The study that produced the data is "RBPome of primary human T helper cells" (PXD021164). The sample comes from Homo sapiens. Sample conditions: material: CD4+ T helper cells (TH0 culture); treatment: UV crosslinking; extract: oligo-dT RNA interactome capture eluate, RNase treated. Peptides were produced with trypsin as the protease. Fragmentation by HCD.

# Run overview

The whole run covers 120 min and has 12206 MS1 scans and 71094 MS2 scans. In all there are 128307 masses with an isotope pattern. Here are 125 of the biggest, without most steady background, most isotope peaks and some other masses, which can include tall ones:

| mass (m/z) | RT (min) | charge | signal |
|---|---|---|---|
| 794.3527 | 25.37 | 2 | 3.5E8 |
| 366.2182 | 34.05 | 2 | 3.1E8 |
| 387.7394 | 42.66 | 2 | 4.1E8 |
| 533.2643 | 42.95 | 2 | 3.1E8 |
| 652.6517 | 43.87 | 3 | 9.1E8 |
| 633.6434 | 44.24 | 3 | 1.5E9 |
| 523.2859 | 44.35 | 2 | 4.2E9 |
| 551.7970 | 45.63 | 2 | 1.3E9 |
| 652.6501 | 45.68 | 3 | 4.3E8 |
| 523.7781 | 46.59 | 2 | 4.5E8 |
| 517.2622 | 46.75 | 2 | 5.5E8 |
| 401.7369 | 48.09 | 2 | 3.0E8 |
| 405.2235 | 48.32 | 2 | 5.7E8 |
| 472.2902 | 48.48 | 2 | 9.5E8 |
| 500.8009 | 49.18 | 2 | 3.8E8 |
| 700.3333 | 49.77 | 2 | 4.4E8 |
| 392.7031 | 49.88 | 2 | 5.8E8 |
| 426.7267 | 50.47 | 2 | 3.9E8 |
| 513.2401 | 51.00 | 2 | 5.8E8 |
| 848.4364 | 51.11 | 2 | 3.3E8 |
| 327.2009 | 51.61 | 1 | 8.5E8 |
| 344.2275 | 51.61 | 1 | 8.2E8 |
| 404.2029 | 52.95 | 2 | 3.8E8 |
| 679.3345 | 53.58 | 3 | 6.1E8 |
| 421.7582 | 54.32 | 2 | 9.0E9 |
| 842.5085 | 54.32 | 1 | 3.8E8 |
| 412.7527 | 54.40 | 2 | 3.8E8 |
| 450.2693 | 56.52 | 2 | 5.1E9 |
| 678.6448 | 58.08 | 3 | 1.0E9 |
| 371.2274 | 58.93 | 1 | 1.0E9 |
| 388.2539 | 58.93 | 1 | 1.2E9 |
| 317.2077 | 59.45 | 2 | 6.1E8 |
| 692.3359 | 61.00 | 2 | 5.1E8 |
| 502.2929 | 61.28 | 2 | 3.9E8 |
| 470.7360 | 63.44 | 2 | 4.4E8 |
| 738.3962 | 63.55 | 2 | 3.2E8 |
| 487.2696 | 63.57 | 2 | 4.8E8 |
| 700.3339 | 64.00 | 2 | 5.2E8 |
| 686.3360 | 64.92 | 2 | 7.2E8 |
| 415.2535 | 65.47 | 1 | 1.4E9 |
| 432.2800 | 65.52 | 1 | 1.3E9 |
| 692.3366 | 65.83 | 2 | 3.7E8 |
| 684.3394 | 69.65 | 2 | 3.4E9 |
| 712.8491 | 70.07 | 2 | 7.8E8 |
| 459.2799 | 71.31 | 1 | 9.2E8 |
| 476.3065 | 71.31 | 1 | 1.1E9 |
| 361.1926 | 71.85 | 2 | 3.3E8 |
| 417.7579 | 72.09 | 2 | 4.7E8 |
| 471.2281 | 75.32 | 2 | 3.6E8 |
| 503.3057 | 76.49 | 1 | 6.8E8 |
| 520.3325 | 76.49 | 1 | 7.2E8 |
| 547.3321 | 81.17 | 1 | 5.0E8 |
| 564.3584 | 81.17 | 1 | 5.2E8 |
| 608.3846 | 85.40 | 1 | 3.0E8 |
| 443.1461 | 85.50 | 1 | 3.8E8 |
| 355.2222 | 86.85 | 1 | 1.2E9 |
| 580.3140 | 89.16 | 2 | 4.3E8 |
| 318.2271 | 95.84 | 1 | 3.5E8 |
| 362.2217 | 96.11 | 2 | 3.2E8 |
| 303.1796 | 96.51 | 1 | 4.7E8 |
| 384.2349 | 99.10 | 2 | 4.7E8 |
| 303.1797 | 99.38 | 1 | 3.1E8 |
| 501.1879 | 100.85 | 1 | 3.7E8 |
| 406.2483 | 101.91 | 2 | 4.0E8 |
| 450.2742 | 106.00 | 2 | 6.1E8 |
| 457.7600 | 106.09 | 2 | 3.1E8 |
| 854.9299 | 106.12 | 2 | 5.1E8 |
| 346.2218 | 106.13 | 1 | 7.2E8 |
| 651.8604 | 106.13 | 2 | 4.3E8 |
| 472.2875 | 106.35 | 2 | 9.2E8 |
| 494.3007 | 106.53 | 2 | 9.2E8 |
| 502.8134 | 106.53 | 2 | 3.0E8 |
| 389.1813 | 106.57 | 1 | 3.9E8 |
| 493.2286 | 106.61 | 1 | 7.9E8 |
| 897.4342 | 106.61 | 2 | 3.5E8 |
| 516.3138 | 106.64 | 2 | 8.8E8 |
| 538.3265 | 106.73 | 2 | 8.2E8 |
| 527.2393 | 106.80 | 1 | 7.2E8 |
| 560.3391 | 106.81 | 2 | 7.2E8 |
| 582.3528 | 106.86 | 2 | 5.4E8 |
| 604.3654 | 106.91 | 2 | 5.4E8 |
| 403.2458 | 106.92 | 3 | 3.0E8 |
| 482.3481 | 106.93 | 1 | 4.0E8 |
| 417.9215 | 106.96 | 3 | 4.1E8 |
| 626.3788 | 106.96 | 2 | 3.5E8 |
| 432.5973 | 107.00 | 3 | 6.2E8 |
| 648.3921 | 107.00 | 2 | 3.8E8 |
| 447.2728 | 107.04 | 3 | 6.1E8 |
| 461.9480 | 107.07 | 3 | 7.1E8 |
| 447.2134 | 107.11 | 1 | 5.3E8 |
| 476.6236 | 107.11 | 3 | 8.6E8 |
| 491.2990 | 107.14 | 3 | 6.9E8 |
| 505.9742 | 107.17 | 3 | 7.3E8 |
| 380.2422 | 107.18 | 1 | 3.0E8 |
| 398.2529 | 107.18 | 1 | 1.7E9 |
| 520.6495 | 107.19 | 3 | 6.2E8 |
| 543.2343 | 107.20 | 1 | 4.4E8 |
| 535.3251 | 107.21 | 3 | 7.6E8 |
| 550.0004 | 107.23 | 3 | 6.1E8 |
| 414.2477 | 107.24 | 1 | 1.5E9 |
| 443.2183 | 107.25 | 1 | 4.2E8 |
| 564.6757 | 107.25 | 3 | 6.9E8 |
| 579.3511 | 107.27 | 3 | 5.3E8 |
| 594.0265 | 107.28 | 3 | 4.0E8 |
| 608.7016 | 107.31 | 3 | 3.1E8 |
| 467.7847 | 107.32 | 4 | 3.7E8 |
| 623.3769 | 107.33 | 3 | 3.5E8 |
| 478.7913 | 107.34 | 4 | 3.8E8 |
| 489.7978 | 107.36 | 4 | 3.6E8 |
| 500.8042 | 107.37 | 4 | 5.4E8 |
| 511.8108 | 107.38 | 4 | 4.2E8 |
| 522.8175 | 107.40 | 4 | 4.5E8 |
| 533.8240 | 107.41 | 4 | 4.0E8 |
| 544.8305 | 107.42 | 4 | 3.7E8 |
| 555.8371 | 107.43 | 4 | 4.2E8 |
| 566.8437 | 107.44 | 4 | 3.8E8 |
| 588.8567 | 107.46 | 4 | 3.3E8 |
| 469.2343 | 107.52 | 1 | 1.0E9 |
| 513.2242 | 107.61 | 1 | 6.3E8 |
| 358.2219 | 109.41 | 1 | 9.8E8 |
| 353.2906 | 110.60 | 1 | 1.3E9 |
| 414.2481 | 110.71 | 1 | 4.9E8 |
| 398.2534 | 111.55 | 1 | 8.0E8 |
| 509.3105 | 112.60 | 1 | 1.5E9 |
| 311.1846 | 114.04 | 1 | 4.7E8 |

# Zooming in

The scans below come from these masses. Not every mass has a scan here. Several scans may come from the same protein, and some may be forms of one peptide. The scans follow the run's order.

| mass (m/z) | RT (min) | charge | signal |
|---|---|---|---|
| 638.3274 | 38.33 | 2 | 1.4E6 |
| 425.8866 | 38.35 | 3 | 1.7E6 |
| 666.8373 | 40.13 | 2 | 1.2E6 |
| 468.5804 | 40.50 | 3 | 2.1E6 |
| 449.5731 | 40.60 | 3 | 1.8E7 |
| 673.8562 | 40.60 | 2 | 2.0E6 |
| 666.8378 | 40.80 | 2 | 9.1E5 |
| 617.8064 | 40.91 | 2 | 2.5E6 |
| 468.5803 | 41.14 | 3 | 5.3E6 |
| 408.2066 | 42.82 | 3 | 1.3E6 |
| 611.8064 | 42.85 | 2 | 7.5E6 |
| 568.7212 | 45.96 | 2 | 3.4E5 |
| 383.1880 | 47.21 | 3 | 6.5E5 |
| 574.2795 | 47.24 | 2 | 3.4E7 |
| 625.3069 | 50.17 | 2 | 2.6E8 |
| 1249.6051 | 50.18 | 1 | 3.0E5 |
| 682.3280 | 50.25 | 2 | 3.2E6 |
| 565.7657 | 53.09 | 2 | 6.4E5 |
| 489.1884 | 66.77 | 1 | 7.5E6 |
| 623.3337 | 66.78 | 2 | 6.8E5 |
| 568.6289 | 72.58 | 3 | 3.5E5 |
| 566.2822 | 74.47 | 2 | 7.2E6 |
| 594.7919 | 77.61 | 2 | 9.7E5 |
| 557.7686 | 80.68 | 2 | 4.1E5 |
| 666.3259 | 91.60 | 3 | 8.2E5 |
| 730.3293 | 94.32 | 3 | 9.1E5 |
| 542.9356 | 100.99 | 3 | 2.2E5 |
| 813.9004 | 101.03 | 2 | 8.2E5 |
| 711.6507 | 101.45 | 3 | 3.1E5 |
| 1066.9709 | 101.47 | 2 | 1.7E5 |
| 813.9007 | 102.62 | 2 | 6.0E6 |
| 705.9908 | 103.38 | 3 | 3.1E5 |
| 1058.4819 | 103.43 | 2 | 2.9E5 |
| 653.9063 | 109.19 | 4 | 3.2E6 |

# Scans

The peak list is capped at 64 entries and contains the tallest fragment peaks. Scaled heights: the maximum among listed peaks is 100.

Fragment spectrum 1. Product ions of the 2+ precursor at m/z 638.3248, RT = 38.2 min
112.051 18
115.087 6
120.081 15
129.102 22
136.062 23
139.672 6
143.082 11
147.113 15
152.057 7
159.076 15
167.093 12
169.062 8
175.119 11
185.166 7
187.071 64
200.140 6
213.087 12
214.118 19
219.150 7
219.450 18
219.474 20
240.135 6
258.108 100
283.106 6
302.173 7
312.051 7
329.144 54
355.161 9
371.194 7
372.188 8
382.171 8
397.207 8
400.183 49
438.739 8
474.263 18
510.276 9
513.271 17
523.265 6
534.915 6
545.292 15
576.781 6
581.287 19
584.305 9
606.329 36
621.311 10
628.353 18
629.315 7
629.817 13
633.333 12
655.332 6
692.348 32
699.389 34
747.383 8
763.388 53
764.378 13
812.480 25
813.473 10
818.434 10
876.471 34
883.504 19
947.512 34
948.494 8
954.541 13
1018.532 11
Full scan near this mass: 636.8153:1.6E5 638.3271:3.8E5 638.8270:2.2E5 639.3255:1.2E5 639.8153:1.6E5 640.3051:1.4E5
Peak annotations:
- internal AA-CO, 115.087
- y1-H2O, 129.102
- internal AA, 143.082
- y1, 147.113
- a2, 159.076
- b2-H2O, 169.062
- b2, 187.071
- internal AAA, 214.118
- b3, 258.108
- b4, 329.144
- a5, 372.188
- b5-H2O, 382.171
- b5, 400.183
- y8^2+, 438.739
- y9^2+, 474.263
- b6, 513.271
- y11^2+, 545.292
- b7, 584.305
- p-CH4SO^2+, 606.329
- y5, 621.311
- y6-CH4SO, 628.353
- p-H2O^2+, 629.315
- p-NH3^2+, 629.817
- b8, 655.332
- y6, 692.348
- y7-CH4SO, 699.389
- y7, 763.388
- y8, 876.471
- y9-CH4SO, 883.504
- y9, 947.512
- y10-CH4SO, 954.541
- y10, 1018.532
Candidate: DAAAALAAM[Oxidation]NGRK (high)
Protein: Nucleolysin TIAR (TIAL1, Q01085)

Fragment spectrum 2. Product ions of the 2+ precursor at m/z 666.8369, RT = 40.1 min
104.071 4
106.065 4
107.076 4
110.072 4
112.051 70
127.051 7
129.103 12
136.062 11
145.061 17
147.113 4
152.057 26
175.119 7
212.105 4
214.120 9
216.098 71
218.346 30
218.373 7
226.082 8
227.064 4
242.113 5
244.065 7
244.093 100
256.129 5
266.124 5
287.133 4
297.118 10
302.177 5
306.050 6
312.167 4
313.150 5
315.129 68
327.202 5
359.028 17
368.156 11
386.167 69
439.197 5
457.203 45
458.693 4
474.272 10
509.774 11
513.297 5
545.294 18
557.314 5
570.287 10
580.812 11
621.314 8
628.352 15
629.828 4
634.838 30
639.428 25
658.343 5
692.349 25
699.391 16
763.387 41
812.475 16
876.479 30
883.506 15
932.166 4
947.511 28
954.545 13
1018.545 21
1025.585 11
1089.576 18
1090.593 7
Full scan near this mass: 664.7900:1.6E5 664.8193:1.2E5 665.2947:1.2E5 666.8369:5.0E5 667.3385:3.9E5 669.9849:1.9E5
Against scan 1, this peptide measures about 57.02 Da heavier. The peaks in common include that scan's y1, y5, y6, y7, y8, y9, y10 and y11^2+. Moved by the same mass: that scan's b2 to 244.093, b3 to 315.129, b4 to 386.167, b5 to 457.203, b6 to 570.287.
Peak annotations:
- y1-H2O, 129.103
- a1, 145.061
- y1, 147.113
- internal AAA, 214.120
- a2, 216.098
- b2-H2O, 226.082
- b2, 244.093
- a3, 287.133
- b3-H2O, 297.118
- b3, 315.129
- internal AAAL, 327.202
- b4-H2O, 368.156
- b4, 386.167
- b5-H2O, 439.197
- b5, 457.203
- y4, 474.272
- y10^2+, 509.774
- y11-CH4SO^2+, 513.297
- y11^2+, 545.294
- y5-CH4SO, 557.314
- b6, 570.287
- y12^2+, 580.812
- y5, 621.314
- y6-CH4SO, 628.352
- p-CH4SO^2+, 634.838
- y6, 692.349
- y7-CH4SO, 699.391
- y7, 763.387
- y8-CH4SO, 812.475
- y8, 876.479
- y9-CH4SO, 883.506
- y9, 947.511
- y10-CH4SO, 954.545
- y10, 1018.545
- y11-CH4SO, 1025.585
- y11, 1089.576
Candidate: D[Carbamidomethyl]AAAALAAM[Oxidation]NGRK (low); [Carbamidomethyl]-DAAAALAAM[Oxidation]NGRK (very low)
Positional isomers that this scan does not fully resolve.
Protein: Nucleolysin TIAR (TIAL1, Q01085)

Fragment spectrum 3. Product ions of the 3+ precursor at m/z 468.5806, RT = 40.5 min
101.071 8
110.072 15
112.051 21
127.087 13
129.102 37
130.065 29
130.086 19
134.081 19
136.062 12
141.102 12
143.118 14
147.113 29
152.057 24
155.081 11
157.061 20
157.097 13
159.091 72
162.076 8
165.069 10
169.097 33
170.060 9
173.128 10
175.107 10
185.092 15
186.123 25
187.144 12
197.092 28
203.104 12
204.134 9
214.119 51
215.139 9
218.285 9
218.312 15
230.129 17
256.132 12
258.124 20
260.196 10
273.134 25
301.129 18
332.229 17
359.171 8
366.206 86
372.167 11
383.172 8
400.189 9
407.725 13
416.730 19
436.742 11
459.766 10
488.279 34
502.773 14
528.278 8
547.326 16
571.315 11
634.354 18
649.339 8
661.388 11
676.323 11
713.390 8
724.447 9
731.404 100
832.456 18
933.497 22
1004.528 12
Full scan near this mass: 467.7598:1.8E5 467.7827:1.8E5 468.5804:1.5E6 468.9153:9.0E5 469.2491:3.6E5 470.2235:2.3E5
Peak annotations:
- immonium Q, 101.071
- y1-H2O, 129.102
- y1-NH3, 130.086
- y1, 147.113
- internal PS-CO, 157.097
- immonium W, 159.091
- internal TT-CO, 175.107
- internal PS, 185.092
- a2, 186.123
- b2-NH3, 197.092
- internal TT, 203.104
- b2, 214.119
- internal WA-CO, 230.129
- internal WA, 258.124
- internal NW-CO, 273.134
- internal NW, 301.129
- y2, 332.229
- internal WAT, 359.171
- y6^2+, 366.206
- internal NWA, 372.167
- b3-NH3, 383.172
- y7-H2O^2+, 407.725
- y7^2+, 416.730
- y9^2+, 502.773
- y4, 547.326
- y5, 634.354
- y6-H2O, 713.390
- y6, 731.404
- y7, 832.456
- y8, 933.497
- y9, 1004.528
Candidate: VNWATTPSSQK[Carbamidomethyl]K (medium)
Protein: Nucleolysin TIAR (TIAL1, Q01085) (or a close relative), if the peptide is right

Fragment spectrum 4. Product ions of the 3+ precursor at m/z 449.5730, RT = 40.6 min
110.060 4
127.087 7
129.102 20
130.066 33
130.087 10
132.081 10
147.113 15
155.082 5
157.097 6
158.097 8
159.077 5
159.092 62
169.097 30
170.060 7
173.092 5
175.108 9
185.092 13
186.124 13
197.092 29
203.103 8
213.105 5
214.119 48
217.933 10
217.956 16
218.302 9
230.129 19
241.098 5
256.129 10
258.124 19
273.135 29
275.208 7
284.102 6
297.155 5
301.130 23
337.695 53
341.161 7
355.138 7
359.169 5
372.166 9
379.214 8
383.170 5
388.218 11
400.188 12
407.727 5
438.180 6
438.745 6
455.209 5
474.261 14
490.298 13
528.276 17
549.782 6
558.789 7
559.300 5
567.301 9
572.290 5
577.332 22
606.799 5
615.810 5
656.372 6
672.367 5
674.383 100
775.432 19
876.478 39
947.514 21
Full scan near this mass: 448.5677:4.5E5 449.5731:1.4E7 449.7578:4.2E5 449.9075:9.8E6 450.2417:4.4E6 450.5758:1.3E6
Peak annotations:
- y1-H2O, 129.102
- y1-NH3, 130.087
- y1, 147.113
- internal AT-H2O, 155.082
- internal PS-CO, 157.097
- immonium W, 159.092
- internal AT, 173.092
- internal TT-CO, 175.108
- internal PS, 185.092
- a2, 186.124
- b2-NH3, 197.092
- internal TT, 203.103
- b2, 214.119
- internal WA-CO, 230.129
- internal WA, 258.124
- internal NW-CO, 273.135
- y2, 275.208
- internal NW, 301.130
- y6^2+, 337.695
- internal WAT-H2O, 341.161
- internal WAT, 359.169
- internal NWA, 372.166
- y7-H2O^2+, 379.214
- b3-NH3, 383.170
- y7^2+, 388.218
- y8^2+, 438.745
- y9^2+, 474.261
- y4, 490.298
- internal PSSQK, 528.276
- y10-NH3^2+, 558.789
- y10^2+, 567.301
- y5, 577.332
- y11-NH3^2+, 615.810
- y6-H2O, 656.372
- y6, 674.383
- y7, 775.432
- y8, 876.478
- y9, 947.514
Candidate: VNWATTPSSQKK (high)
Protein: Nucleolysin TIAR (TIAL1, Q01085) (or a close relative)

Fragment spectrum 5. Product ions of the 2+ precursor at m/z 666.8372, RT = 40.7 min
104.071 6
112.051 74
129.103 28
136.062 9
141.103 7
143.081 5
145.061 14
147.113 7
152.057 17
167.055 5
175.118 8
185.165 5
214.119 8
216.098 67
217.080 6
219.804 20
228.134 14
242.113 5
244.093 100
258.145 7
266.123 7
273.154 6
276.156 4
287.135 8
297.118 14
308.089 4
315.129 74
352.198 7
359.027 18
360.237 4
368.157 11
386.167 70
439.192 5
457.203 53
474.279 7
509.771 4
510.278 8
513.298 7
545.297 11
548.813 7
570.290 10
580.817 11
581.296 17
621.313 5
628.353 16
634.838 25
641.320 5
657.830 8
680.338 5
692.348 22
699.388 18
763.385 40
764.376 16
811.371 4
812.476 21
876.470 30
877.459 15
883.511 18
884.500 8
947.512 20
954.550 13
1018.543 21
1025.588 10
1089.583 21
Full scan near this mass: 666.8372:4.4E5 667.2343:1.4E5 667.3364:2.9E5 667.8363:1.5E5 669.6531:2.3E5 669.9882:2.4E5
Compared with scan 1, the neutral mass is about 57.02 Da heavier. The peaks in common include that scan's y1, y5, y6, y7, y8, y9, y10 and y11^2+. Moved by the same mass: scan 1's b2 to 244.093, b3 to 315.129, b4 to 386.167, b5 to 457.203, b6 to 570.290.
Peak annotations:
- y1-H2O, 129.103
- internal AA, 143.081
- a1, 145.061
- y1, 147.113
- internal AAA, 214.119
- a2, 216.098
- b2, 244.093
- a3, 287.135
- b3-H2O, 297.118
- b3, 315.129
- y3, 360.237
- b4-H2O, 368.157
- b4, 386.167
- b5-H2O, 439.192
- b5, 457.203
- y4, 474.279
- y10^2+, 509.771
- y11-CH4SO^2+, 513.298
- y11^2+, 545.297
- y12-CH4SO^2+, 548.813
- b6, 570.290
- y12^2+, 580.817
- y5, 621.313
- y6-CH4SO, 628.353
- p-CH4SO^2+, 634.838
- b7, 641.320
- p-H2O^2+, 657.830
- y6, 692.348
- y7-CH4SO, 699.388
- y7, 763.385
- y8-CH4SO, 812.476
- y8, 876.470
- y9-CH4SO, 883.511
- y9, 947.512
- y10-CH4SO, 954.550
- y10, 1018.543
- y11-CH4SO, 1025.588
- y11, 1089.583
Candidate: D[Carbamidomethyl]AAAALAAM[Oxidation]NGRK (low); [Carbamidomethyl]-DAAAALAAM[Oxidation]NGRK (very low)
Positional isomers that this scan does not fully resolve.
Protein: Nucleolysin TIAR (TIAL1, Q01085)

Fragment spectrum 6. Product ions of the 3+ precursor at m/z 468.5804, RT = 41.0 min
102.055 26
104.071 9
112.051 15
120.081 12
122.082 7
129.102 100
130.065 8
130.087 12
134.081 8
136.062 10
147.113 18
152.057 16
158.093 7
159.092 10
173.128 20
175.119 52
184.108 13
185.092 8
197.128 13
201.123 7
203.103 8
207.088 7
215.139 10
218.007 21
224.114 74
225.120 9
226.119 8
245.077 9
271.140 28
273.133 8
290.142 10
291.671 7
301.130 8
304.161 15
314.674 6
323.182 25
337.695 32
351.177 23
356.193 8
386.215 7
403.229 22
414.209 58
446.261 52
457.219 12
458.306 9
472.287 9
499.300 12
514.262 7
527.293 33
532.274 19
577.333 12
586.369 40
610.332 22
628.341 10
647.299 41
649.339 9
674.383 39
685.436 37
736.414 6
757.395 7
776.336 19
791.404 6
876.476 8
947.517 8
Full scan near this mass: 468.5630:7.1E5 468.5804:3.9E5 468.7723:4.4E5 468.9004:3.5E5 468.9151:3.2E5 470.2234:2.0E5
Relative to scan 4, this peptide measures about 57.02 Da heavier. Recurring here: scan 4's y1, y5, y6, y6^2+, y8 and y9. Moved by the same mass: scan 4's b2 to 271.140.
Peak annotations:
- a1, 129.102
- y1-NH3, 130.087
- y1, 147.113
- immonium W, 159.092
- b2, 271.140
- y6^2+, 337.695
- b3, 457.219
- y4-H2O, 472.287
- y5, 577.333
- y6, 674.383
- y8, 876.476
- y9, 947.517
Candidate: [Carbamidomethyl]-VNWATTPSSQKK (medium)
Protein: Nucleolysin TIAR (TIAL1, Q01085) (or a close relative), if the peptide is right

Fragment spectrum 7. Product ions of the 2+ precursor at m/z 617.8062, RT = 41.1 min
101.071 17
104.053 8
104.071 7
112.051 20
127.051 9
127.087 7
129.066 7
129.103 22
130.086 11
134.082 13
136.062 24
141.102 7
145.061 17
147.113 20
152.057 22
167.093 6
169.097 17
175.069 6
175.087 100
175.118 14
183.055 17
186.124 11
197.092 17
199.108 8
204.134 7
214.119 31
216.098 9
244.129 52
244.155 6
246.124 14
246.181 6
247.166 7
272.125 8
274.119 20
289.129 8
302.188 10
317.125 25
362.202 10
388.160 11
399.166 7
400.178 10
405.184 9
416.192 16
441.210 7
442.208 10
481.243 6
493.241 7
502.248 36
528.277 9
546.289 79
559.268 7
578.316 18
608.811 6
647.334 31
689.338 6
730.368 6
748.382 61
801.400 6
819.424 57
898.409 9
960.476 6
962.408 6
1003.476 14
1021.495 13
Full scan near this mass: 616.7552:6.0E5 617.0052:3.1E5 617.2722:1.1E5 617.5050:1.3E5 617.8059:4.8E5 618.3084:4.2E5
Peak annotations:
- immonium Q, 101.071
- y1-H2O, 129.103
- y1-NH3, 130.086
- y1, 147.113
- internal SS, 175.069
- a2, 186.124
- b2-NH3, 197.092
- internal TP, 199.108
- b2, 214.119
- internal SQ, 216.098
- internal W[Oxidation]A-CO, 246.124
- internal PSS, 272.125
- internal W[Oxidation]A, 274.119
- internal NW[Oxidation]-CO, 289.129
- internal NW[Oxidation], 317.125
- y3, 362.202
- internal NW[Oxidation]A, 388.160
- b3-NH3, 399.166
- b3, 416.192
- y9-H2O^2+, 502.248
- y5-H2O, 528.277
- y5, 546.289
- y10-H2O^2+, 559.268
- p-H2O^2+, 608.811
- y6, 647.334
- y7-H2O, 730.368
- y7, 748.382
- y8-H2O, 801.400
- y8, 819.424
- y9-H2O, 1003.476
- y9, 1021.495
Candidate: VNW[Oxidation]ATTPSSQK (fairly high)
Protein: Nucleolysin TIAR (TIAL1, Q01085) (or a close relative)

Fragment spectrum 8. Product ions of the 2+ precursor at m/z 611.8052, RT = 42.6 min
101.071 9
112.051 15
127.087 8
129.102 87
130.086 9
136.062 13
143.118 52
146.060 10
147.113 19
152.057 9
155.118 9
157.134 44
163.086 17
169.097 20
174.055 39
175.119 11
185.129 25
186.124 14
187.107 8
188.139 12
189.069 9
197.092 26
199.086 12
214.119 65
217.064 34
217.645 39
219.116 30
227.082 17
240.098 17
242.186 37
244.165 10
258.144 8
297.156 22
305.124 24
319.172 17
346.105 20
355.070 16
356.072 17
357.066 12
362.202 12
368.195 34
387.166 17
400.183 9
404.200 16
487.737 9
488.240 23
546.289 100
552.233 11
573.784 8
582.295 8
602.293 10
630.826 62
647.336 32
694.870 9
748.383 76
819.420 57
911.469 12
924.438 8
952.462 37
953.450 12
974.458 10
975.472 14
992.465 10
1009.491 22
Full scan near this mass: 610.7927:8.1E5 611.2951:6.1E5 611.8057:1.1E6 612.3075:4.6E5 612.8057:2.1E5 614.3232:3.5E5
Relative to scan 7, this peptide measures about 12.00 Da lighter. Recurring here: scan 7's b2, y1, y3, y5, y6, y7 and y8. Moved by the same mass: that scan's y9 to 1009.491.
Peak annotations:
- immonium Q, 101.071
- y1-H2O, 129.102
- y1-NH3, 130.086
- y1, 147.113
- a2, 186.124
- b2-NH3, 197.092
- b2, 214.119
- y2-NH3, 258.144
- y3, 362.202
- b3-NH3, 387.166
- internal PSSQ, 400.183
- y5, 546.289
- y6, 647.336
- y7, 748.383
- y8, 819.420
- y9-NH3, 992.465
- y9, 1009.491
Candidate: VNW[Trp->Kynurenin]ATTPSSQK (fairly high)
Protein: Nucleolysin TIAR (TIAL1, Q01085) (or a close relative)

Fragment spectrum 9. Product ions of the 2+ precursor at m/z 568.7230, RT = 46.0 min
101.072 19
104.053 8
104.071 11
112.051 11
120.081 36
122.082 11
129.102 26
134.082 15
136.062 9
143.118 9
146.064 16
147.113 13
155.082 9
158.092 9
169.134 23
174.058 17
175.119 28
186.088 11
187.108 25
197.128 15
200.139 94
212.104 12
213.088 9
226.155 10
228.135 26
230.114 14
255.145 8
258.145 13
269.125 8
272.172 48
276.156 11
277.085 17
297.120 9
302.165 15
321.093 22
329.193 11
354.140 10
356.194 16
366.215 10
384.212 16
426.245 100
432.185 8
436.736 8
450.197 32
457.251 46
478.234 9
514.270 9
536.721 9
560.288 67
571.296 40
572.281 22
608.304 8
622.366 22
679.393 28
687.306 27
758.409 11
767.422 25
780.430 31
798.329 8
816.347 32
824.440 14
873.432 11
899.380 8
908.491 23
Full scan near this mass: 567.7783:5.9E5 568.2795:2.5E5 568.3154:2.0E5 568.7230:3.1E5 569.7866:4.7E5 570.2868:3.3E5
Peak annotations:
- immonium Q, 101.072
- immonium M, 104.053
- a1, 146.064
- y1-NH3, 158.092
- b1, 174.058
- y1, 175.119
- y2-NH3, 255.145
- y2, 272.172
- b2, 321.093
- y4, 457.251
- p-CH4SO^2+, 536.721
- y5, 572.281
- y6, 687.306
- y7, 816.347
- y8-CH4SO, 899.380
Candidate: [Acetyl]-MM[Oxidation]EDDGQPR (fairly high)
Protein: Nucleolysin TIAR (TIAL1, Q01085)

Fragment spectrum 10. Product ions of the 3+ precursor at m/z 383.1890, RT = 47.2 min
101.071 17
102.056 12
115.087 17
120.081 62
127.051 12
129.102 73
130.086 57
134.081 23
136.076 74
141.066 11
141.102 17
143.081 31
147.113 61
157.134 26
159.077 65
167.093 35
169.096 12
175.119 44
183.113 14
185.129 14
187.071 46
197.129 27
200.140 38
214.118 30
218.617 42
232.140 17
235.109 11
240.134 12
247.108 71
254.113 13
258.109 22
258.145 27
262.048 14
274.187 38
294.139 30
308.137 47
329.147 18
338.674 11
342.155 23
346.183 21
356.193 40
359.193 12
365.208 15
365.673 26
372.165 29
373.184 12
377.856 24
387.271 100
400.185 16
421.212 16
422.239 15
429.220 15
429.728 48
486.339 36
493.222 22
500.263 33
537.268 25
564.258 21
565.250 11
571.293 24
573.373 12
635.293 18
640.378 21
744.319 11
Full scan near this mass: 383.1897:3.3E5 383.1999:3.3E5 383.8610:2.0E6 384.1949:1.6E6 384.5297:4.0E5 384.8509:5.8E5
Compared with scan 1, this peptide measures about 128.09 Da lighter. Shared peaks include that scan's b2, b3, b4 and b5. Shifted by that mass: scan 1's y5 to 493.222 (y4 here), y6 to 564.258 (y5 here), y7 to 635.293 (y6 here).
Peak annotations:
- a2, 159.077
- y1, 175.119
- b2, 187.071
- internal AAA, 214.118
- y2, 232.140
- b3, 258.109
- b4, 329.147
- y3, 346.183
- b5, 400.185
- y4-CH4SO, 429.220
- y4, 493.222
- y5, 564.258
- y6-CH4SO, 571.293
- y6, 635.293
Candidate: DAAAALAAM[Oxidation]NGR (high)
Protein: Nucleolysin TIAR (TIAL1, Q01085)

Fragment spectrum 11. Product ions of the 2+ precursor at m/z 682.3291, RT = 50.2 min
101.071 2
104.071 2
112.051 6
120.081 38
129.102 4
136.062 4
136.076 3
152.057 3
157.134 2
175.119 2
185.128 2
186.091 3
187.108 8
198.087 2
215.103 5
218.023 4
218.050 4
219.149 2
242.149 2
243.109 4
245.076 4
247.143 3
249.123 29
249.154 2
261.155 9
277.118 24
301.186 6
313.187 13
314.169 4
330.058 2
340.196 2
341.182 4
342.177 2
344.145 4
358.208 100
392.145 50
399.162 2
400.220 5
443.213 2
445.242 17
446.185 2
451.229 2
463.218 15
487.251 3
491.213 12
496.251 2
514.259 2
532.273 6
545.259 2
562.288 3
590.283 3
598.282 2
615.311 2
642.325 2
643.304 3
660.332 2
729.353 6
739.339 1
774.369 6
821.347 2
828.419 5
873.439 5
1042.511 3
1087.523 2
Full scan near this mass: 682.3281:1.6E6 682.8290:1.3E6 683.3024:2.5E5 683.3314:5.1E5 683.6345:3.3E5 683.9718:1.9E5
Peak annotations:
- immonium Q, 101.071
- immonium F, 120.081
- internal DV-CO, 187.108
- internal DV, 215.103
- internal NQ, 243.109
- internal ED, 245.076
- a2, 249.123
- y2, 261.155
- b2, 277.118
- internal VVN, 313.187
- internal DVV, 314.169
- y3-H2O, 340.196
- y3-NH3, 341.182
- internal VNQ, 342.177
- internal EDV, 344.145
- y3, 358.208
- b3, 392.145
- internal SSPK, 400.220
- internal EDVV, 443.213
- y4, 445.242
- a4, 463.218
- b4, 491.213
- y5-H2O, 514.259
- y5, 532.273
- a5, 562.288
- b5, 590.283
- y6-H2O, 642.325
- y6-NH3, 643.304
- y6, 660.332
- y7, 774.369
- y8, 873.439
- y10, 1087.523
Candidate: FEDVVNQSSPKN (high)
Protein: Nucleolysin TIAR (TIAL1, Q01085)

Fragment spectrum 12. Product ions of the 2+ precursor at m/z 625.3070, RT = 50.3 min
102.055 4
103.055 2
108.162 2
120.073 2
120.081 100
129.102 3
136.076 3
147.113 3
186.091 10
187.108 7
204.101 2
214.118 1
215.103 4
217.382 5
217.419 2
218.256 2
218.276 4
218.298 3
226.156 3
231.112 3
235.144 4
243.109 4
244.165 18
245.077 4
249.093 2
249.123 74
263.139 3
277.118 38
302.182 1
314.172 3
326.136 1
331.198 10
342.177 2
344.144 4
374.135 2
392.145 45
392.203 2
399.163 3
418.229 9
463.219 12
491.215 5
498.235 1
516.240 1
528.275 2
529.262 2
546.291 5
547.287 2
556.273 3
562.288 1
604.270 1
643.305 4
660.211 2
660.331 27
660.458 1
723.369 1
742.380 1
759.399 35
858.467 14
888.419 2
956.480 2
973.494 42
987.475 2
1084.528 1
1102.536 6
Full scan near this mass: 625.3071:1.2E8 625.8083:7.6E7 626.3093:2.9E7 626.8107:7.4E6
Against scan 11, the neutral mass is about 114.04 Da lighter. Recurring here: scan 11's b2, b3 and b4. Moved by the same mass: that scan's y2 to 147.113 (y1 here), y3 to 244.165 (y2 here), y4 to 331.198 (y3 here), y5 to 418.229 (y4 here), y6 to 546.291 (y5 here).
Peak annotations:
- immonium E, 102.055
- immonium F, 120.081
- y1-H2O, 129.102
- y1, 147.113
- internal DV-CO, 187.108
- internal VN, 214.118
- internal DV, 215.103
- y2-H2O, 226.156
- internal NQ, 243.109
- y2, 244.165
- internal ED, 245.077
- a2, 249.123
- b2, 277.118
- y3-NH3, 314.172
- internal EDV-H2O, 326.136
- y3, 331.198
- internal VNQ, 342.177
- internal EDV, 344.144
- b3-H2O, 374.135
- b3, 392.145
- y4, 418.229
- a4, 463.219
- b4, 491.215
- y5-H2O, 528.275
- y5-NH3, 529.262
- y5, 546.291
- y6-NH3, 643.305
- y6, 660.331
- y7-NH3, 742.380
- y7, 759.399
- y8, 858.467
- y9, 973.494
- y10-H2O, 1084.528
- y10, 1102.536
Candidate: FEDVVNQSSPK (high)
Protein: Nucleolysin TIAR (TIAL1, Q01085)

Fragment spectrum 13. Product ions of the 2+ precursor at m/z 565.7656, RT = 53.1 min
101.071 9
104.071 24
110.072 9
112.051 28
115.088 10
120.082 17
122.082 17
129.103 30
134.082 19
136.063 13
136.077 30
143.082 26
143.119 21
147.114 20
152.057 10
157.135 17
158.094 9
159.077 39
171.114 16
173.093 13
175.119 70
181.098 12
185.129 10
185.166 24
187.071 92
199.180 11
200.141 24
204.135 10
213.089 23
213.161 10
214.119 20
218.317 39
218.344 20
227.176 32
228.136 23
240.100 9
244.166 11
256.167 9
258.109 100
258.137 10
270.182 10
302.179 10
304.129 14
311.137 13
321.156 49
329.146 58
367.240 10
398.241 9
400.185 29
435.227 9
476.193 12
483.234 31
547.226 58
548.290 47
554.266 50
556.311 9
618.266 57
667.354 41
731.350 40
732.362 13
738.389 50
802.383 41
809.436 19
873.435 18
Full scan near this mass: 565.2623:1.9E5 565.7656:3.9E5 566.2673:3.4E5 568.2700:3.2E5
Against scan 10, this peptide measures about 17.03 Da lighter. The peaks in common include that scan's b2, b3, b4, b5 and y1. Moved by the same mass: that scan's y4 to 476.193, y5 to 547.226, y6 to 618.266.
Peak annotations:
- y1-NH3, 158.094
- a2, 159.077
- y1, 175.119
- b2, 187.071
- internal AAA, 214.119
- b3-H2O, 240.100
- internal AAL, 256.167
- b3, 258.109
- b4-H2O, 311.137
- b4, 329.146
- b5, 400.185
- y4, 476.193
- y5-CH4SO, 483.234
- y5, 547.226
- y6-CH4SO, 554.266
- y6, 618.266
- y7-CH4SO, 667.354
- y7, 731.350
- y8-CH4SO, 738.389
- b9, 802.383
Candidate: DAAAALAAM[Oxidation]N[Ammonia-loss]GR (medium)
Protein: Nucleolysin TIAR (TIAL1, Q01085), if the peptide is right

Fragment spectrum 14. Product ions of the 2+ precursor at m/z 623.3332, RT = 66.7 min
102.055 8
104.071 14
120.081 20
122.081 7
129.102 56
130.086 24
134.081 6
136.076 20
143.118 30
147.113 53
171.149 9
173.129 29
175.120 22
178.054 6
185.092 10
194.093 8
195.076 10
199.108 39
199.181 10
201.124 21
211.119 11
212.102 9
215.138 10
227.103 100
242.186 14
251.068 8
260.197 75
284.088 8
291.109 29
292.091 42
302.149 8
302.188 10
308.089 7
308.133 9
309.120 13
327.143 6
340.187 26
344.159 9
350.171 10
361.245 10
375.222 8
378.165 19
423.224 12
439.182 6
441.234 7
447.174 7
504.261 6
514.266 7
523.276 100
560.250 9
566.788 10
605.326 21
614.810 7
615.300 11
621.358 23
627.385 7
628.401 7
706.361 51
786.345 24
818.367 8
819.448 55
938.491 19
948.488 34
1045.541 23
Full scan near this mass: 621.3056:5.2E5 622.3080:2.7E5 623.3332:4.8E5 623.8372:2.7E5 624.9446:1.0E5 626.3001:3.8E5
Peak annotations:
- immonium E, 102.055
- y1-H2O, 129.102
- y1-NH3, 130.086
- y1, 147.113
- a2, 173.129
- b2, 201.124
- y2-H2O, 242.186
- y2, 260.197
- internal PEI, 340.187
- y3, 375.222
- internal PEIT, 441.234
- internal TTED, 447.174
- y4, 504.261
- y9-H2O^2+, 514.266
- y9^2+, 523.276
- y10^2+, 566.788
- y6, 706.361
- y7, 819.448
- y8, 948.488
- y9, 1045.541
Candidate: LSPEITTEDIK (high)
Protein: Nucleolysin TIAR (TIAL1, Q01085) (or a close relative)

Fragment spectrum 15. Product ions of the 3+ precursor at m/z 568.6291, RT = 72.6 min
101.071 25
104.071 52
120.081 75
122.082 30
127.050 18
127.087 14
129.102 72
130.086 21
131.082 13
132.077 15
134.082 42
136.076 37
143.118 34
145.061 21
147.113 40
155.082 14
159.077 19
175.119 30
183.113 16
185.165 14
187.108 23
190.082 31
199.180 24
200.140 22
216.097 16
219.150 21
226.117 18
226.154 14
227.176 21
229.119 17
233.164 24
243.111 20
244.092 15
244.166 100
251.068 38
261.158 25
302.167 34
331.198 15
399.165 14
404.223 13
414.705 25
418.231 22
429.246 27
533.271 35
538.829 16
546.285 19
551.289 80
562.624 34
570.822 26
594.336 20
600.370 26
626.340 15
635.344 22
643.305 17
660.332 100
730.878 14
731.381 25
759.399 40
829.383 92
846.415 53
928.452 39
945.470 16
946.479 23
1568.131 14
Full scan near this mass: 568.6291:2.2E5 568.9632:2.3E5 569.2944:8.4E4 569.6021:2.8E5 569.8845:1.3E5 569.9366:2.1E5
Peak annotations:
- a1, 101.071
- immonium F, 120.081
- y1-H2O, 129.102
- y1-NH3, 130.086
- y1, 147.113
- y2-H2O, 226.154
- y2, 244.166
- y3, 331.198
- b6-H2O^2+, 414.705
- y4, 418.231
- y5, 546.285
- p-H2O^3+, 562.624
- y6-NH3, 643.305
- y6, 660.332
- b5, 731.381
- y7, 759.399
- b6-NH3, 829.383
- b6, 846.415
- b7-NH3, 928.452
- b7, 945.470
Candidate: QLRFE[Carbamidomethyl]DVVNQSSPK (very low); [Carbamidomethyl]-QLRFEDVVNQSSPK (very low)
Positional isomers that this scan does not fully resolve.
Protein: Nucleolysin TIAR (TIAL1, Q01085), if the peptide is right

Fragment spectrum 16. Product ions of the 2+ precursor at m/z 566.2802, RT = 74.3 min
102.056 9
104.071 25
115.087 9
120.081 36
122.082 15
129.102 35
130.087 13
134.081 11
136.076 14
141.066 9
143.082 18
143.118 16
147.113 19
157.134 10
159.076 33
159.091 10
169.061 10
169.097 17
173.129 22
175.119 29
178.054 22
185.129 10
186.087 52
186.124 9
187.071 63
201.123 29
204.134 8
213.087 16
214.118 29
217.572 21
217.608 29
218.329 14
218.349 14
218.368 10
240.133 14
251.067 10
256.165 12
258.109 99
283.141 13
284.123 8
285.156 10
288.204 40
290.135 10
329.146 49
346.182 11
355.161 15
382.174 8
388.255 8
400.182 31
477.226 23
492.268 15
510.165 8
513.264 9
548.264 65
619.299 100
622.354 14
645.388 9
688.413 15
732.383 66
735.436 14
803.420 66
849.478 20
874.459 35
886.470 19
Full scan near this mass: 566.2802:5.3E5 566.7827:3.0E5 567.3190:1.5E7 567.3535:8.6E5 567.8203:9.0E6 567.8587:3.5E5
Relative to scan 10, the neutral mass is about 16.00 Da lighter. The peaks in common include scan 10's b2, b3, b4, b5, y1 and y3. Shifted by that mass: scan 10's y4 to 477.226, y5 to 548.264, y6 to 619.299.
Peak annotations:
- internal AA-CO, 115.087
- internal AA, 143.082
- internal AL-CO, 157.134
- a2, 159.076
- b2-H2O, 169.061
- y1, 175.119
- internal AL, 185.129
- b2, 187.071
- internal AAA, 214.118
- internal AAL, 256.165
- b3, 258.109
- internal AAAA, 285.156
- b4, 329.146
- y3, 346.182
- b5-H2O, 382.174
- b5, 400.182
- y4, 477.226
- b6, 513.264
- y5, 548.264
- y6, 619.299
- y7, 732.383
- y8, 803.420
- y9, 874.459
Candidate: DAAAALAAMNGR (high)
Protein: Nucleolysin TIAR (TIAL1, Q01085)

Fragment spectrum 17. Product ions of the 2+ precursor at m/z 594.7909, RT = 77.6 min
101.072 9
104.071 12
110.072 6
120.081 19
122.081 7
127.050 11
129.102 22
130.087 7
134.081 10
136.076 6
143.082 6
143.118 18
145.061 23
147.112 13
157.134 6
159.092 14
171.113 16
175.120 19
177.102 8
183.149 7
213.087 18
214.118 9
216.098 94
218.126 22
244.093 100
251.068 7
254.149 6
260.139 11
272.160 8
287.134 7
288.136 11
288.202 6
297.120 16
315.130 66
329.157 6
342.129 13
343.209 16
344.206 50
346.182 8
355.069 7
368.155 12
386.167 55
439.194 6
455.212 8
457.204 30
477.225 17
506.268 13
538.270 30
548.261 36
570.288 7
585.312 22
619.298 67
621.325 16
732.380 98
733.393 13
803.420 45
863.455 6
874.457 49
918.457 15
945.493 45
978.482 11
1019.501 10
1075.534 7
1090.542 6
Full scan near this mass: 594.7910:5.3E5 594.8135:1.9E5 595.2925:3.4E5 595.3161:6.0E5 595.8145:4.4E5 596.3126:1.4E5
Peak annotations:
- internal AA, 143.082
- a1, 145.061
- y1, 175.120
- internal AAA, 214.118
- a2, 216.098
- b2, 244.093
- a3, 287.134
- b3-H2O, 297.120
- b3, 315.130
- y3-NH3, 329.157
- y3, 346.182
- b4-H2O, 368.155
- b4, 386.167
- b5-H2O, 439.194
- b5, 457.204
- y4, 477.225
- y5, 548.261
- b6, 570.288
- y6, 619.298
- y7, 732.380
- y8, 803.420
- y9, 874.457
- y10, 945.493
Candidate: D[Carbamidomethyl]AAAALAAMNGR (low); [Carbamidomethyl]-DAAAALAAMNGR (very low)
Positional isomers that this scan does not fully resolve.
Protein: Nucleolysin TIAR (TIAL1, Q01085), if the peptide is right

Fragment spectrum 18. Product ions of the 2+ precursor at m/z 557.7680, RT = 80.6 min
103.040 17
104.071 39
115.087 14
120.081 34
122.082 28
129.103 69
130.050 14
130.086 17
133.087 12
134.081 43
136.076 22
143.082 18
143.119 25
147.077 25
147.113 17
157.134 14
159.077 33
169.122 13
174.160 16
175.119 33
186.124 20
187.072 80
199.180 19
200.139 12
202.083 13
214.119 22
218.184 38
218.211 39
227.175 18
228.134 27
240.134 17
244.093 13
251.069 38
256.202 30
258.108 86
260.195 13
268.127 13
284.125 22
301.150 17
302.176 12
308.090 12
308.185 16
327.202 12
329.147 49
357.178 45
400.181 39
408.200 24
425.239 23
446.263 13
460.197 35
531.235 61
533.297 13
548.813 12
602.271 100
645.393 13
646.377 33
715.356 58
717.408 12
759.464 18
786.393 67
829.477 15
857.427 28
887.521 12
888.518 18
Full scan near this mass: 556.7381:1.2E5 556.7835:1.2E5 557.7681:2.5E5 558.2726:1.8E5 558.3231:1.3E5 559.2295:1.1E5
Against scan 16, the neutral mass is about 17.02 Da lighter. Recurring here: that scan's b2, b3, b4, b5 and y1. Moved by the same mass: scan 16's y4 to 460.197, y5 to 531.235, y6 to 602.271, y7 to 715.356, y9 to 857.427.
Peak annotations:
- a2, 159.077
- y1, 175.119
- b2, 187.072
- internal AAA, 214.119
- b3, 258.108
- a4, 301.150
- internal AAAL, 327.202
- b4, 329.147
- b5, 400.181
- y4, 460.197
- y5, 531.235
- y6, 602.271
- y7, 715.356
- y9, 857.427
Candidate: DAAAALAAMN[Ammonia-loss]GR (medium)
Protein: Nucleolysin TIAR (TIAL1, Q01085), if the peptide is right

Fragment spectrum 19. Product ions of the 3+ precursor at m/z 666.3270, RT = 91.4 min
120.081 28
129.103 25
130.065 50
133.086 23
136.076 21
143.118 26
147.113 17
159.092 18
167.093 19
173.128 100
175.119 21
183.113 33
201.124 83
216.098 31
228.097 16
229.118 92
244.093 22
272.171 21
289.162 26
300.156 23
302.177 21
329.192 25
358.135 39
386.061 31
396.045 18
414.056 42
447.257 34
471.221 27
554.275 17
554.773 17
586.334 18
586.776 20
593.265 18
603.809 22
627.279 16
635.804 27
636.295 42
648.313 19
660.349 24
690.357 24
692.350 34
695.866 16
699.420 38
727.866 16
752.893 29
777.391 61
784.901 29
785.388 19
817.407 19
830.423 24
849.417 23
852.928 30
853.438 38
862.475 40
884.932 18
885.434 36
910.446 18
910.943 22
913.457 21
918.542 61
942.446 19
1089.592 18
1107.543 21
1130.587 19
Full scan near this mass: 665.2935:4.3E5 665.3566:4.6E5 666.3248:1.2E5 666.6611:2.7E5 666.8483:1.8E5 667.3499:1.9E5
Peak annotations:
- immonium W, 159.092
- y1, 175.119
- a2, 201.124
- b2, 229.118
- y3, 289.162
- b3, 300.156
- internal IVH[Carbamidomethyl]M[Oxidation], 554.275
- y11-CH4SO^2+, 603.809
- y11^2+, 635.804
- y12-CH4SO^2+, 660.349
- y12^2+, 692.350
- y13-CH4SO^2+, 695.866
- y13^2+, 727.866
- y8, 830.423
- y15^2+, 849.417
- y16-CH4SO^2+, 852.928
- y16^2+, 884.932
- y16^2+ iso1, 885.434
- y17-CH4SO^2+, 910.446
- y17-CH4SO^2+ iso1, 910.943
- y17^2+, 942.446
- y10-CH4SO, 1107.543
Candidate: LDAENAIVH[Carbamidomethyl]M[Oxidation]GGQWLGGR (medium)
Protein: Nucleolysin TIAR (TIAL1, Q01085), if the peptide is right

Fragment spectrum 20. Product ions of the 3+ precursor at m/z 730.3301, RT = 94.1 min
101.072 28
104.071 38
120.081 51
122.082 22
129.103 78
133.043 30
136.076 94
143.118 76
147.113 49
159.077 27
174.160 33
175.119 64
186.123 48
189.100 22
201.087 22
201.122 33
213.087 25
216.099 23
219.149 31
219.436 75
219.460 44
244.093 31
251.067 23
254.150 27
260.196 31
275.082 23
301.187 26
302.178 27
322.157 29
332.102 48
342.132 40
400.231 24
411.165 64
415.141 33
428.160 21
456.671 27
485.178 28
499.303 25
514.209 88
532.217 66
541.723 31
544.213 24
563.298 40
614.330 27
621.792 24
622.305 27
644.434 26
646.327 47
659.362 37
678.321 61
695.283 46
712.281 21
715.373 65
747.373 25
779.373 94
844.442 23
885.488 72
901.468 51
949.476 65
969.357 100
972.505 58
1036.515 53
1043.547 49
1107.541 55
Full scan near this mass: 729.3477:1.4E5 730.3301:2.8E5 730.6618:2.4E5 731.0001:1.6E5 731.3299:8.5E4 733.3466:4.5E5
Peak annotations:
- immonium Q, 101.072
- immonium C(cam), 133.043
- immonium Y, 136.076
- y1, 175.119
- internal ASG, 216.099
- internal C[Carbamidomethyl]GG, 275.082
- y2, 322.157
- b2, 332.102
- b3-H2O, 415.141
- y4-CH4SO, 499.303
- b4-H2O, 514.209
- b4, 532.217
- y4, 563.298
- y5-CH4SO, 614.330
- y5, 678.321
- b5, 695.283
- y6-CH4SO, 715.373
- y6, 779.373
- y8, 949.476
- b8, 969.357
- y9-CH4SO, 972.505
- y9, 1036.515
- y10-CH4SO, 1043.547
- y10, 1107.541
Candidate: [Carbamidomethyl]-NC[Carbamidomethyl]TVYC[Carbamidomethyl]GGIASGLTDQLM[Oxidation]R (medium)
Protein: Nucleolysin TIAR (TIAL1, Q01085), if the peptide is right

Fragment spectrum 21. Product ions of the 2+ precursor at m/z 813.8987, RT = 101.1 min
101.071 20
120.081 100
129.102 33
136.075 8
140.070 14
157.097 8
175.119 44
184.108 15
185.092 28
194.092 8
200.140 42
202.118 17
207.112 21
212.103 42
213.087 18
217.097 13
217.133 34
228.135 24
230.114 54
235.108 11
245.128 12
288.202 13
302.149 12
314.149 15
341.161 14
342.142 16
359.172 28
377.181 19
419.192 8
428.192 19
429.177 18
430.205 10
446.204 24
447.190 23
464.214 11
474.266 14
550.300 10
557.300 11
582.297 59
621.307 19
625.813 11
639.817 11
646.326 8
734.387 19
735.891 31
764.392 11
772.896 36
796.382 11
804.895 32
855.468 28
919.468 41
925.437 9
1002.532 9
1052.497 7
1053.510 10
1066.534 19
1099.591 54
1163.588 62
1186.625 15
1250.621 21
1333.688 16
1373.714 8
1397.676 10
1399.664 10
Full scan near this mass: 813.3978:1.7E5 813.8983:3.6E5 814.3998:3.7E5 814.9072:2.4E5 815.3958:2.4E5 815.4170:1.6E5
Peak annotations:
- a1, 101.071
- immonium F, 120.081
- internal SP-CO, 157.097
- y1, 175.119
- internal SP, 185.092
- a2, 202.118
- internal FS-CO, 207.112
- b2-H2O, 212.103
- b2-NH3, 213.087
- internal FS-H2O, 217.097
- internal PF-CO, 217.133
- b2, 230.114
- internal FS, 235.108
- internal PF, 245.128
- y2, 288.202
- internal PFG, 302.149
- b3-H2O, 359.172
- b3, 377.181
- internal PFGQ, 430.205
- b4-H2O, 446.204
- b4-NH3, 447.190
- b4, 464.214
- y3, 474.266
- y9-CH4SO^2+, 550.300
- y4-CH4SO, 557.300
- y9^2+, 582.297
- y4, 621.307
- y10^2+, 625.813
- y5, 734.387
- p-H2O^2+, 804.895
- y7-CH4SO, 855.468
- y7, 919.468
- y8-CH4SO, 1002.532
- y8, 1066.534
- y9-CH4SO, 1099.591
- y9, 1163.588
- y10-CH4SO, 1186.625
- y10, 1250.621
- y11-CH4SO, 1333.688
- y11, 1397.676
Candidate: QTFSPFGQIM[Oxidation]E[Carbamidomethyl]IR (fairly high)
Protein: Nucleolysin TIAR (TIAL1, Q01085) (or a close relative)

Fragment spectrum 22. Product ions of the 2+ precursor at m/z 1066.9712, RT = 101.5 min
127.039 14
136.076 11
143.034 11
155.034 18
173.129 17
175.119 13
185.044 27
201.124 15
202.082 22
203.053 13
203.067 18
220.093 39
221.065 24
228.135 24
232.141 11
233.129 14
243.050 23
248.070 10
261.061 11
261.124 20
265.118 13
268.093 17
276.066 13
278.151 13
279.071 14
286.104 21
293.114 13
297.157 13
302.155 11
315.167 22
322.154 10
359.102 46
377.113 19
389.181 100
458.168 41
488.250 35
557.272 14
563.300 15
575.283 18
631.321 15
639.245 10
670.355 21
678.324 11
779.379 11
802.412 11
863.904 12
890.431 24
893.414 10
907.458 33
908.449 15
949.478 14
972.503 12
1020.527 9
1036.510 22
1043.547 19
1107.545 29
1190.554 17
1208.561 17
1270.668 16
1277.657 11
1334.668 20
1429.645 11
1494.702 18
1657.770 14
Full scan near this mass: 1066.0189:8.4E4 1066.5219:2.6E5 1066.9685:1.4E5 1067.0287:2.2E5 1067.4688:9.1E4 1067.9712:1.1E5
Peak annotations:
- immonium Y, 136.076
- y1, 175.119
- internal GGI, 228.135
- a2, 248.070
- b2, 276.066
- y2, 322.154
- b3-H2O, 359.102
- b3, 377.113
- b4-H2O, 458.168
- y4, 563.300
- b5, 639.245
- y5, 678.324
- y6, 779.379
- y8, 949.478
- y9, 1036.510
- y10-CH4SO, 1043.547
- y10, 1107.545
- y13-CH4SO, 1270.668
- y12, 1277.657
- y13, 1334.668
- y14, 1494.702
- y15, 1657.770
Candidate: N[Deamidated]C[Carbamidomethyl]TVYC[Carbamidomethyl]GGIASGLTDQLM[Oxidation]R (high)
Protein: Nucleolysin TIAR (TIAL1, Q01085)

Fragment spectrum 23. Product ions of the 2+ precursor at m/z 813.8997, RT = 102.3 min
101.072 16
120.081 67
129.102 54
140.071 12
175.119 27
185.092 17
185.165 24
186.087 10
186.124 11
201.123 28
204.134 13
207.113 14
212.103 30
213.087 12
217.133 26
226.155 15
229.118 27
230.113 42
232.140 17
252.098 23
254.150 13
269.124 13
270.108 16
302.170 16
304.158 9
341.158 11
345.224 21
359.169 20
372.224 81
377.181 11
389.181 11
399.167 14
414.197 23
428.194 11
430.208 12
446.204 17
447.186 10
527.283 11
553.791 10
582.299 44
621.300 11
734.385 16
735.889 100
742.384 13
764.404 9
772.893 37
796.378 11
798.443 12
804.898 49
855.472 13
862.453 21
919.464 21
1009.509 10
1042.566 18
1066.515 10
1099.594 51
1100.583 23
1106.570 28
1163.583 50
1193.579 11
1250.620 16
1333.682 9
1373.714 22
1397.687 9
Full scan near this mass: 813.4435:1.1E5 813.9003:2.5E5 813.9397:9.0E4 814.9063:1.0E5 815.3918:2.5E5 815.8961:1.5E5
Peak annotations:
- a1, 101.072
- immonium F, 120.081
- y1, 175.119
- b2-H2O, 212.103
- b2-NH3, 213.087
- b2, 230.113
- b3-H2O, 359.169
- b3, 377.181
- internal QIM[Oxidation], 389.181
- internal PFGQ, 430.208
- b4-H2O, 446.204
- b4-NH3, 447.186
- y9^2+, 582.299
- y4, 621.300
- y5, 734.385
- y6-CH4SO, 798.443
- p-H2O^2+, 804.898
- y7-CH4SO, 855.472
- y6, 862.453
- y7, 919.464
- y9-CH4SO, 1099.594
- y9, 1163.583
- y10, 1250.620
- y11-CH4SO, 1333.682
- y11, 1397.687
Candidate: QTFSPFGQIM[Oxidation]E[Carbamidomethyl]IR (very low)
Protein: Nucleolysin TIAR (TIAL1, Q01085) (or a close relative), if the peptide is right

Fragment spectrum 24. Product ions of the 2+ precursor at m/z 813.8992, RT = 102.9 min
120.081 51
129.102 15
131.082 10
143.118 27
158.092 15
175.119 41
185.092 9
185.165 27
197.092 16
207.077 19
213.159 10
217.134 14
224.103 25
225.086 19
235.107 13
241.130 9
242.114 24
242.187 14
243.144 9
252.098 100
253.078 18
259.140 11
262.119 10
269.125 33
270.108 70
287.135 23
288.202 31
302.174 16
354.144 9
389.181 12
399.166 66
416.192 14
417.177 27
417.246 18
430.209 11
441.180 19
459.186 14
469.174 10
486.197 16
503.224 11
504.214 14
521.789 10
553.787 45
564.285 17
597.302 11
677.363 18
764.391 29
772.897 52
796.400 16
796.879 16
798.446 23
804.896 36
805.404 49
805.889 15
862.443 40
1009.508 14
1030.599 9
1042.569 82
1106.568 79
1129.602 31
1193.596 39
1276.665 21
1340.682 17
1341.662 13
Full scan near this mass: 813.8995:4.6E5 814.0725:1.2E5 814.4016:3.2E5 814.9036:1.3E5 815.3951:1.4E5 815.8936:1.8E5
Peak annotations:
- immonium F, 120.081
- a1, 158.092
- y1, 175.119
- internal SP, 185.092
- internal FS, 235.107
- a2, 259.140
- b2-H2O, 269.125
- b2-NH3, 270.108
- b2, 287.135
- y2, 288.202
- internal SPFG, 389.181
- b3-H2O, 416.192
- b3-NH3, 417.177
- y3, 417.246
- internal PFGQ, 430.209
- b4-H2O, 503.224
- b4-NH3, 504.214
- y9-CH4SO^2+, 521.789
- y9^2+, 553.787
- y4, 564.285
- y10^2+, 597.302
- y5, 677.363
- y7-CH4SO, 798.446
- p-H2O^2+, 804.896
- p-H2O^2+ iso1, 805.404
- y7, 862.443
- y8, 1009.508
- y9-CH4SO, 1042.569
- y9, 1106.568
- y10-CH4SO, 1129.602
- y10, 1193.596
- y11-CH4SO, 1276.665
- y11, 1340.682
Candidate: [Carbamidomethyl]-QTFSPFGQIM[Oxidation]EIR (very low)
Protein: Nucleolysin TIAR (TIAL1, Q01085) (or a close relative), if the peptide is right

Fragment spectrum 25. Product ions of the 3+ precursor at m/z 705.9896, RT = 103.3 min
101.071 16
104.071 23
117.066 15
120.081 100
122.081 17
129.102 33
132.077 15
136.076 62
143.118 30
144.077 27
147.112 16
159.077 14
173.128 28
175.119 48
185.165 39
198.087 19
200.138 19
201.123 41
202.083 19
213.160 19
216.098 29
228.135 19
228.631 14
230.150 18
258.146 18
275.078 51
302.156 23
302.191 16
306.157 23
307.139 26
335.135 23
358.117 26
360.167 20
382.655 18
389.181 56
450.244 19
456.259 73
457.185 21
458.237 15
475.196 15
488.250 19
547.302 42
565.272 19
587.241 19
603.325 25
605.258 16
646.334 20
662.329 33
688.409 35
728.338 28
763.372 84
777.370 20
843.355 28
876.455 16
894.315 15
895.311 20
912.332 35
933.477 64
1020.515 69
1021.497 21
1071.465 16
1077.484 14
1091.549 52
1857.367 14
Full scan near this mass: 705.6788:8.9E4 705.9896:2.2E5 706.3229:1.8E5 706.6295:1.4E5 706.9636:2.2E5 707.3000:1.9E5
Peak annotations:
- immonium Q, 101.071
- immonium Y, 136.076
- y1, 175.119
- internal ASG-H2O, 198.087
- internal ASG, 216.098
- internal GGI, 228.135
- internal SGL, 258.146
- b2, 275.078
- y2, 306.157
- b3-H2O, 358.117
- b4-H2O, 457.185
- y8-H2O^2+, 458.237
- b4, 475.196
- y4, 547.302
- y5, 662.329
- y6, 763.372
- y7, 876.455
- b8-H2O, 894.315
- b8-NH3, 895.311
- b8, 912.332
- y8, 933.477
- y9, 1020.515
- y10, 1091.549
Candidate: NC[Carbamidomethyl]TVYC[Carbamidomethyl]GGIASGLTDQLMR (high)
Protein: Nucleolysin TIAR (TIAL1, Q01085)

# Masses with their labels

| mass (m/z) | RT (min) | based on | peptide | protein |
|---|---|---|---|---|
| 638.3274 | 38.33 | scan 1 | DAAAALAAM[Oxidation]NGRK | TIAL1 |
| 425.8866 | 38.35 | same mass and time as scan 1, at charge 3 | DAAAALAAM[Oxidation]NGRK | TIAL1 |
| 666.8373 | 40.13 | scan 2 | D[Carbamidomethyl]AAAALAAM[Oxidation]NGRK (site uncertain) | TIAL1 |
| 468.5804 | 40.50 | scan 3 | VNWATTPSSQK[Carbamidomethyl]K (uncertain) | TIAL1 (or a close relative), if the peptide is right |
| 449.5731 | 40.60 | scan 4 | VNWATTPSSQKK | TIAL1 (or a close relative) |
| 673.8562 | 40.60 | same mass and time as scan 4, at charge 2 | VNWATTPSSQKK | TIAL1 (or a close relative) |
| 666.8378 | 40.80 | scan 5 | D[Carbamidomethyl]AAAALAAM[Oxidation]NGRK (site uncertain) | TIAL1 |
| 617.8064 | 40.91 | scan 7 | VNW[Oxidation]ATTPSSQK | TIAL1 (or a close relative) |
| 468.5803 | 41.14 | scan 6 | [Carbamidomethyl]-VNWATTPSSQKK (uncertain) | TIAL1 (or a close relative), if the peptide is right |
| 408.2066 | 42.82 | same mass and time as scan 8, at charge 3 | VNW[Trp->Kynurenin]ATTPSSQK | TIAL1 (or a close relative) |
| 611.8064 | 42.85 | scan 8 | VNW[Trp->Kynurenin]ATTPSSQK | TIAL1 (or a close relative) |
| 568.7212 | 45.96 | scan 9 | [Acetyl]-MM[Oxidation]EDDGQPR | TIAL1 |
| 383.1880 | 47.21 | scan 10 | DAAAALAAM[Oxidation]NGR | TIAL1 |
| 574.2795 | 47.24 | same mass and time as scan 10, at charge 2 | DAAAALAAM[Oxidation]NGR | TIAL1 |
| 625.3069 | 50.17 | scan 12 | FEDVVNQSSPK | TIAL1 |
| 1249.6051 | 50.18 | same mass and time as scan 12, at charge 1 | FEDVVNQSSPK | TIAL1 |
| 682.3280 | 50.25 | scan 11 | FEDVVNQSSPKN | TIAL1 |
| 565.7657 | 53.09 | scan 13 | DAAAALAAM[Oxidation]N[Ammonia-loss]GR (uncertain) | TIAL1, if the peptide is right |
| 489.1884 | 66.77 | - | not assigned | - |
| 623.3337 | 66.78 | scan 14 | LSPEITTEDIK | TIAL1 (or a close relative) |
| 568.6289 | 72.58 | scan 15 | QLRFE[Carbamidomethyl]DVVNQSSPK (only a guess) | TIAL1, if the peptide is right |
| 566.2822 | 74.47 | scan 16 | DAAAALAAMNGR | TIAL1 |
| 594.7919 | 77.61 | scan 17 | D[Carbamidomethyl]AAAALAAMNGR (only a guess) | TIAL1, if the peptide is right |
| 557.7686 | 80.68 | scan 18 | DAAAALAAMN[Ammonia-loss]GR (uncertain) | TIAL1, if the peptide is right |
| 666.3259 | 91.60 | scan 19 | LDAENAIVH[Carbamidomethyl]M[Oxidation]GGQWLGGR (uncertain) | TIAL1, if the peptide is right |
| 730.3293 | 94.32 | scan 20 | [Carbamidomethyl]-NC[Carbamidomethyl]TVYC[Carbamidomethyl]GGIASGLTDQLM[Oxidation]R (uncertain) | TIAL1, if the peptide is right |
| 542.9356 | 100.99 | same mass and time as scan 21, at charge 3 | QTFSPFGQIM[Oxidation]E[Carbamidomethyl]IR | TIAL1 (or a close relative) |
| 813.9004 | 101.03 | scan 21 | QTFSPFGQIM[Oxidation]E[Carbamidomethyl]IR | TIAL1 (or a close relative) |
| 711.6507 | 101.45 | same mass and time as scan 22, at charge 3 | N[Deamidated]C[Carbamidomethyl]TVYC[Carbamidomethyl]GGIASGLTDQLM[Oxidation]R | TIAL1 |
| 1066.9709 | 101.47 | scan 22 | N[Deamidated]C[Carbamidomethyl]TVYC[Carbamidomethyl]GGIASGLTDQLM[Oxidation]R | TIAL1 |
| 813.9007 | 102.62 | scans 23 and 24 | QTFSPFGQIM[Oxidation]E[Carbamidomethyl]IR (only a guess) | TIAL1 (or a close relative), if the peptide is right |
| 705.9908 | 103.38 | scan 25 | NC[Carbamidomethyl]TVYC[Carbamidomethyl]GGIASGLTDQLMR | TIAL1 |
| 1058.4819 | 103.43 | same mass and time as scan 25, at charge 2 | NC[Carbamidomethyl]TVYC[Carbamidomethyl]GGIASGLTDQLMR | TIAL1 |
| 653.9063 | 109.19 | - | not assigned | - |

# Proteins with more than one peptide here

- Scans 1, 2, 4, 5, 7, 8, 9, 10, 11, 12, 14, 16, 21, 22 and 25: 10 peptides of Nucleolysin TIAR (TIAL1, Q01085). These scans cover residues 1-9, 60-72, 80-91, 104-114 and 193-235 of its 375 residues. 4 of the peptides could also come from a close relative. Scans 3, 6, 13, 15, 17, 18, 19, 20, 23 and 24 may belong here too.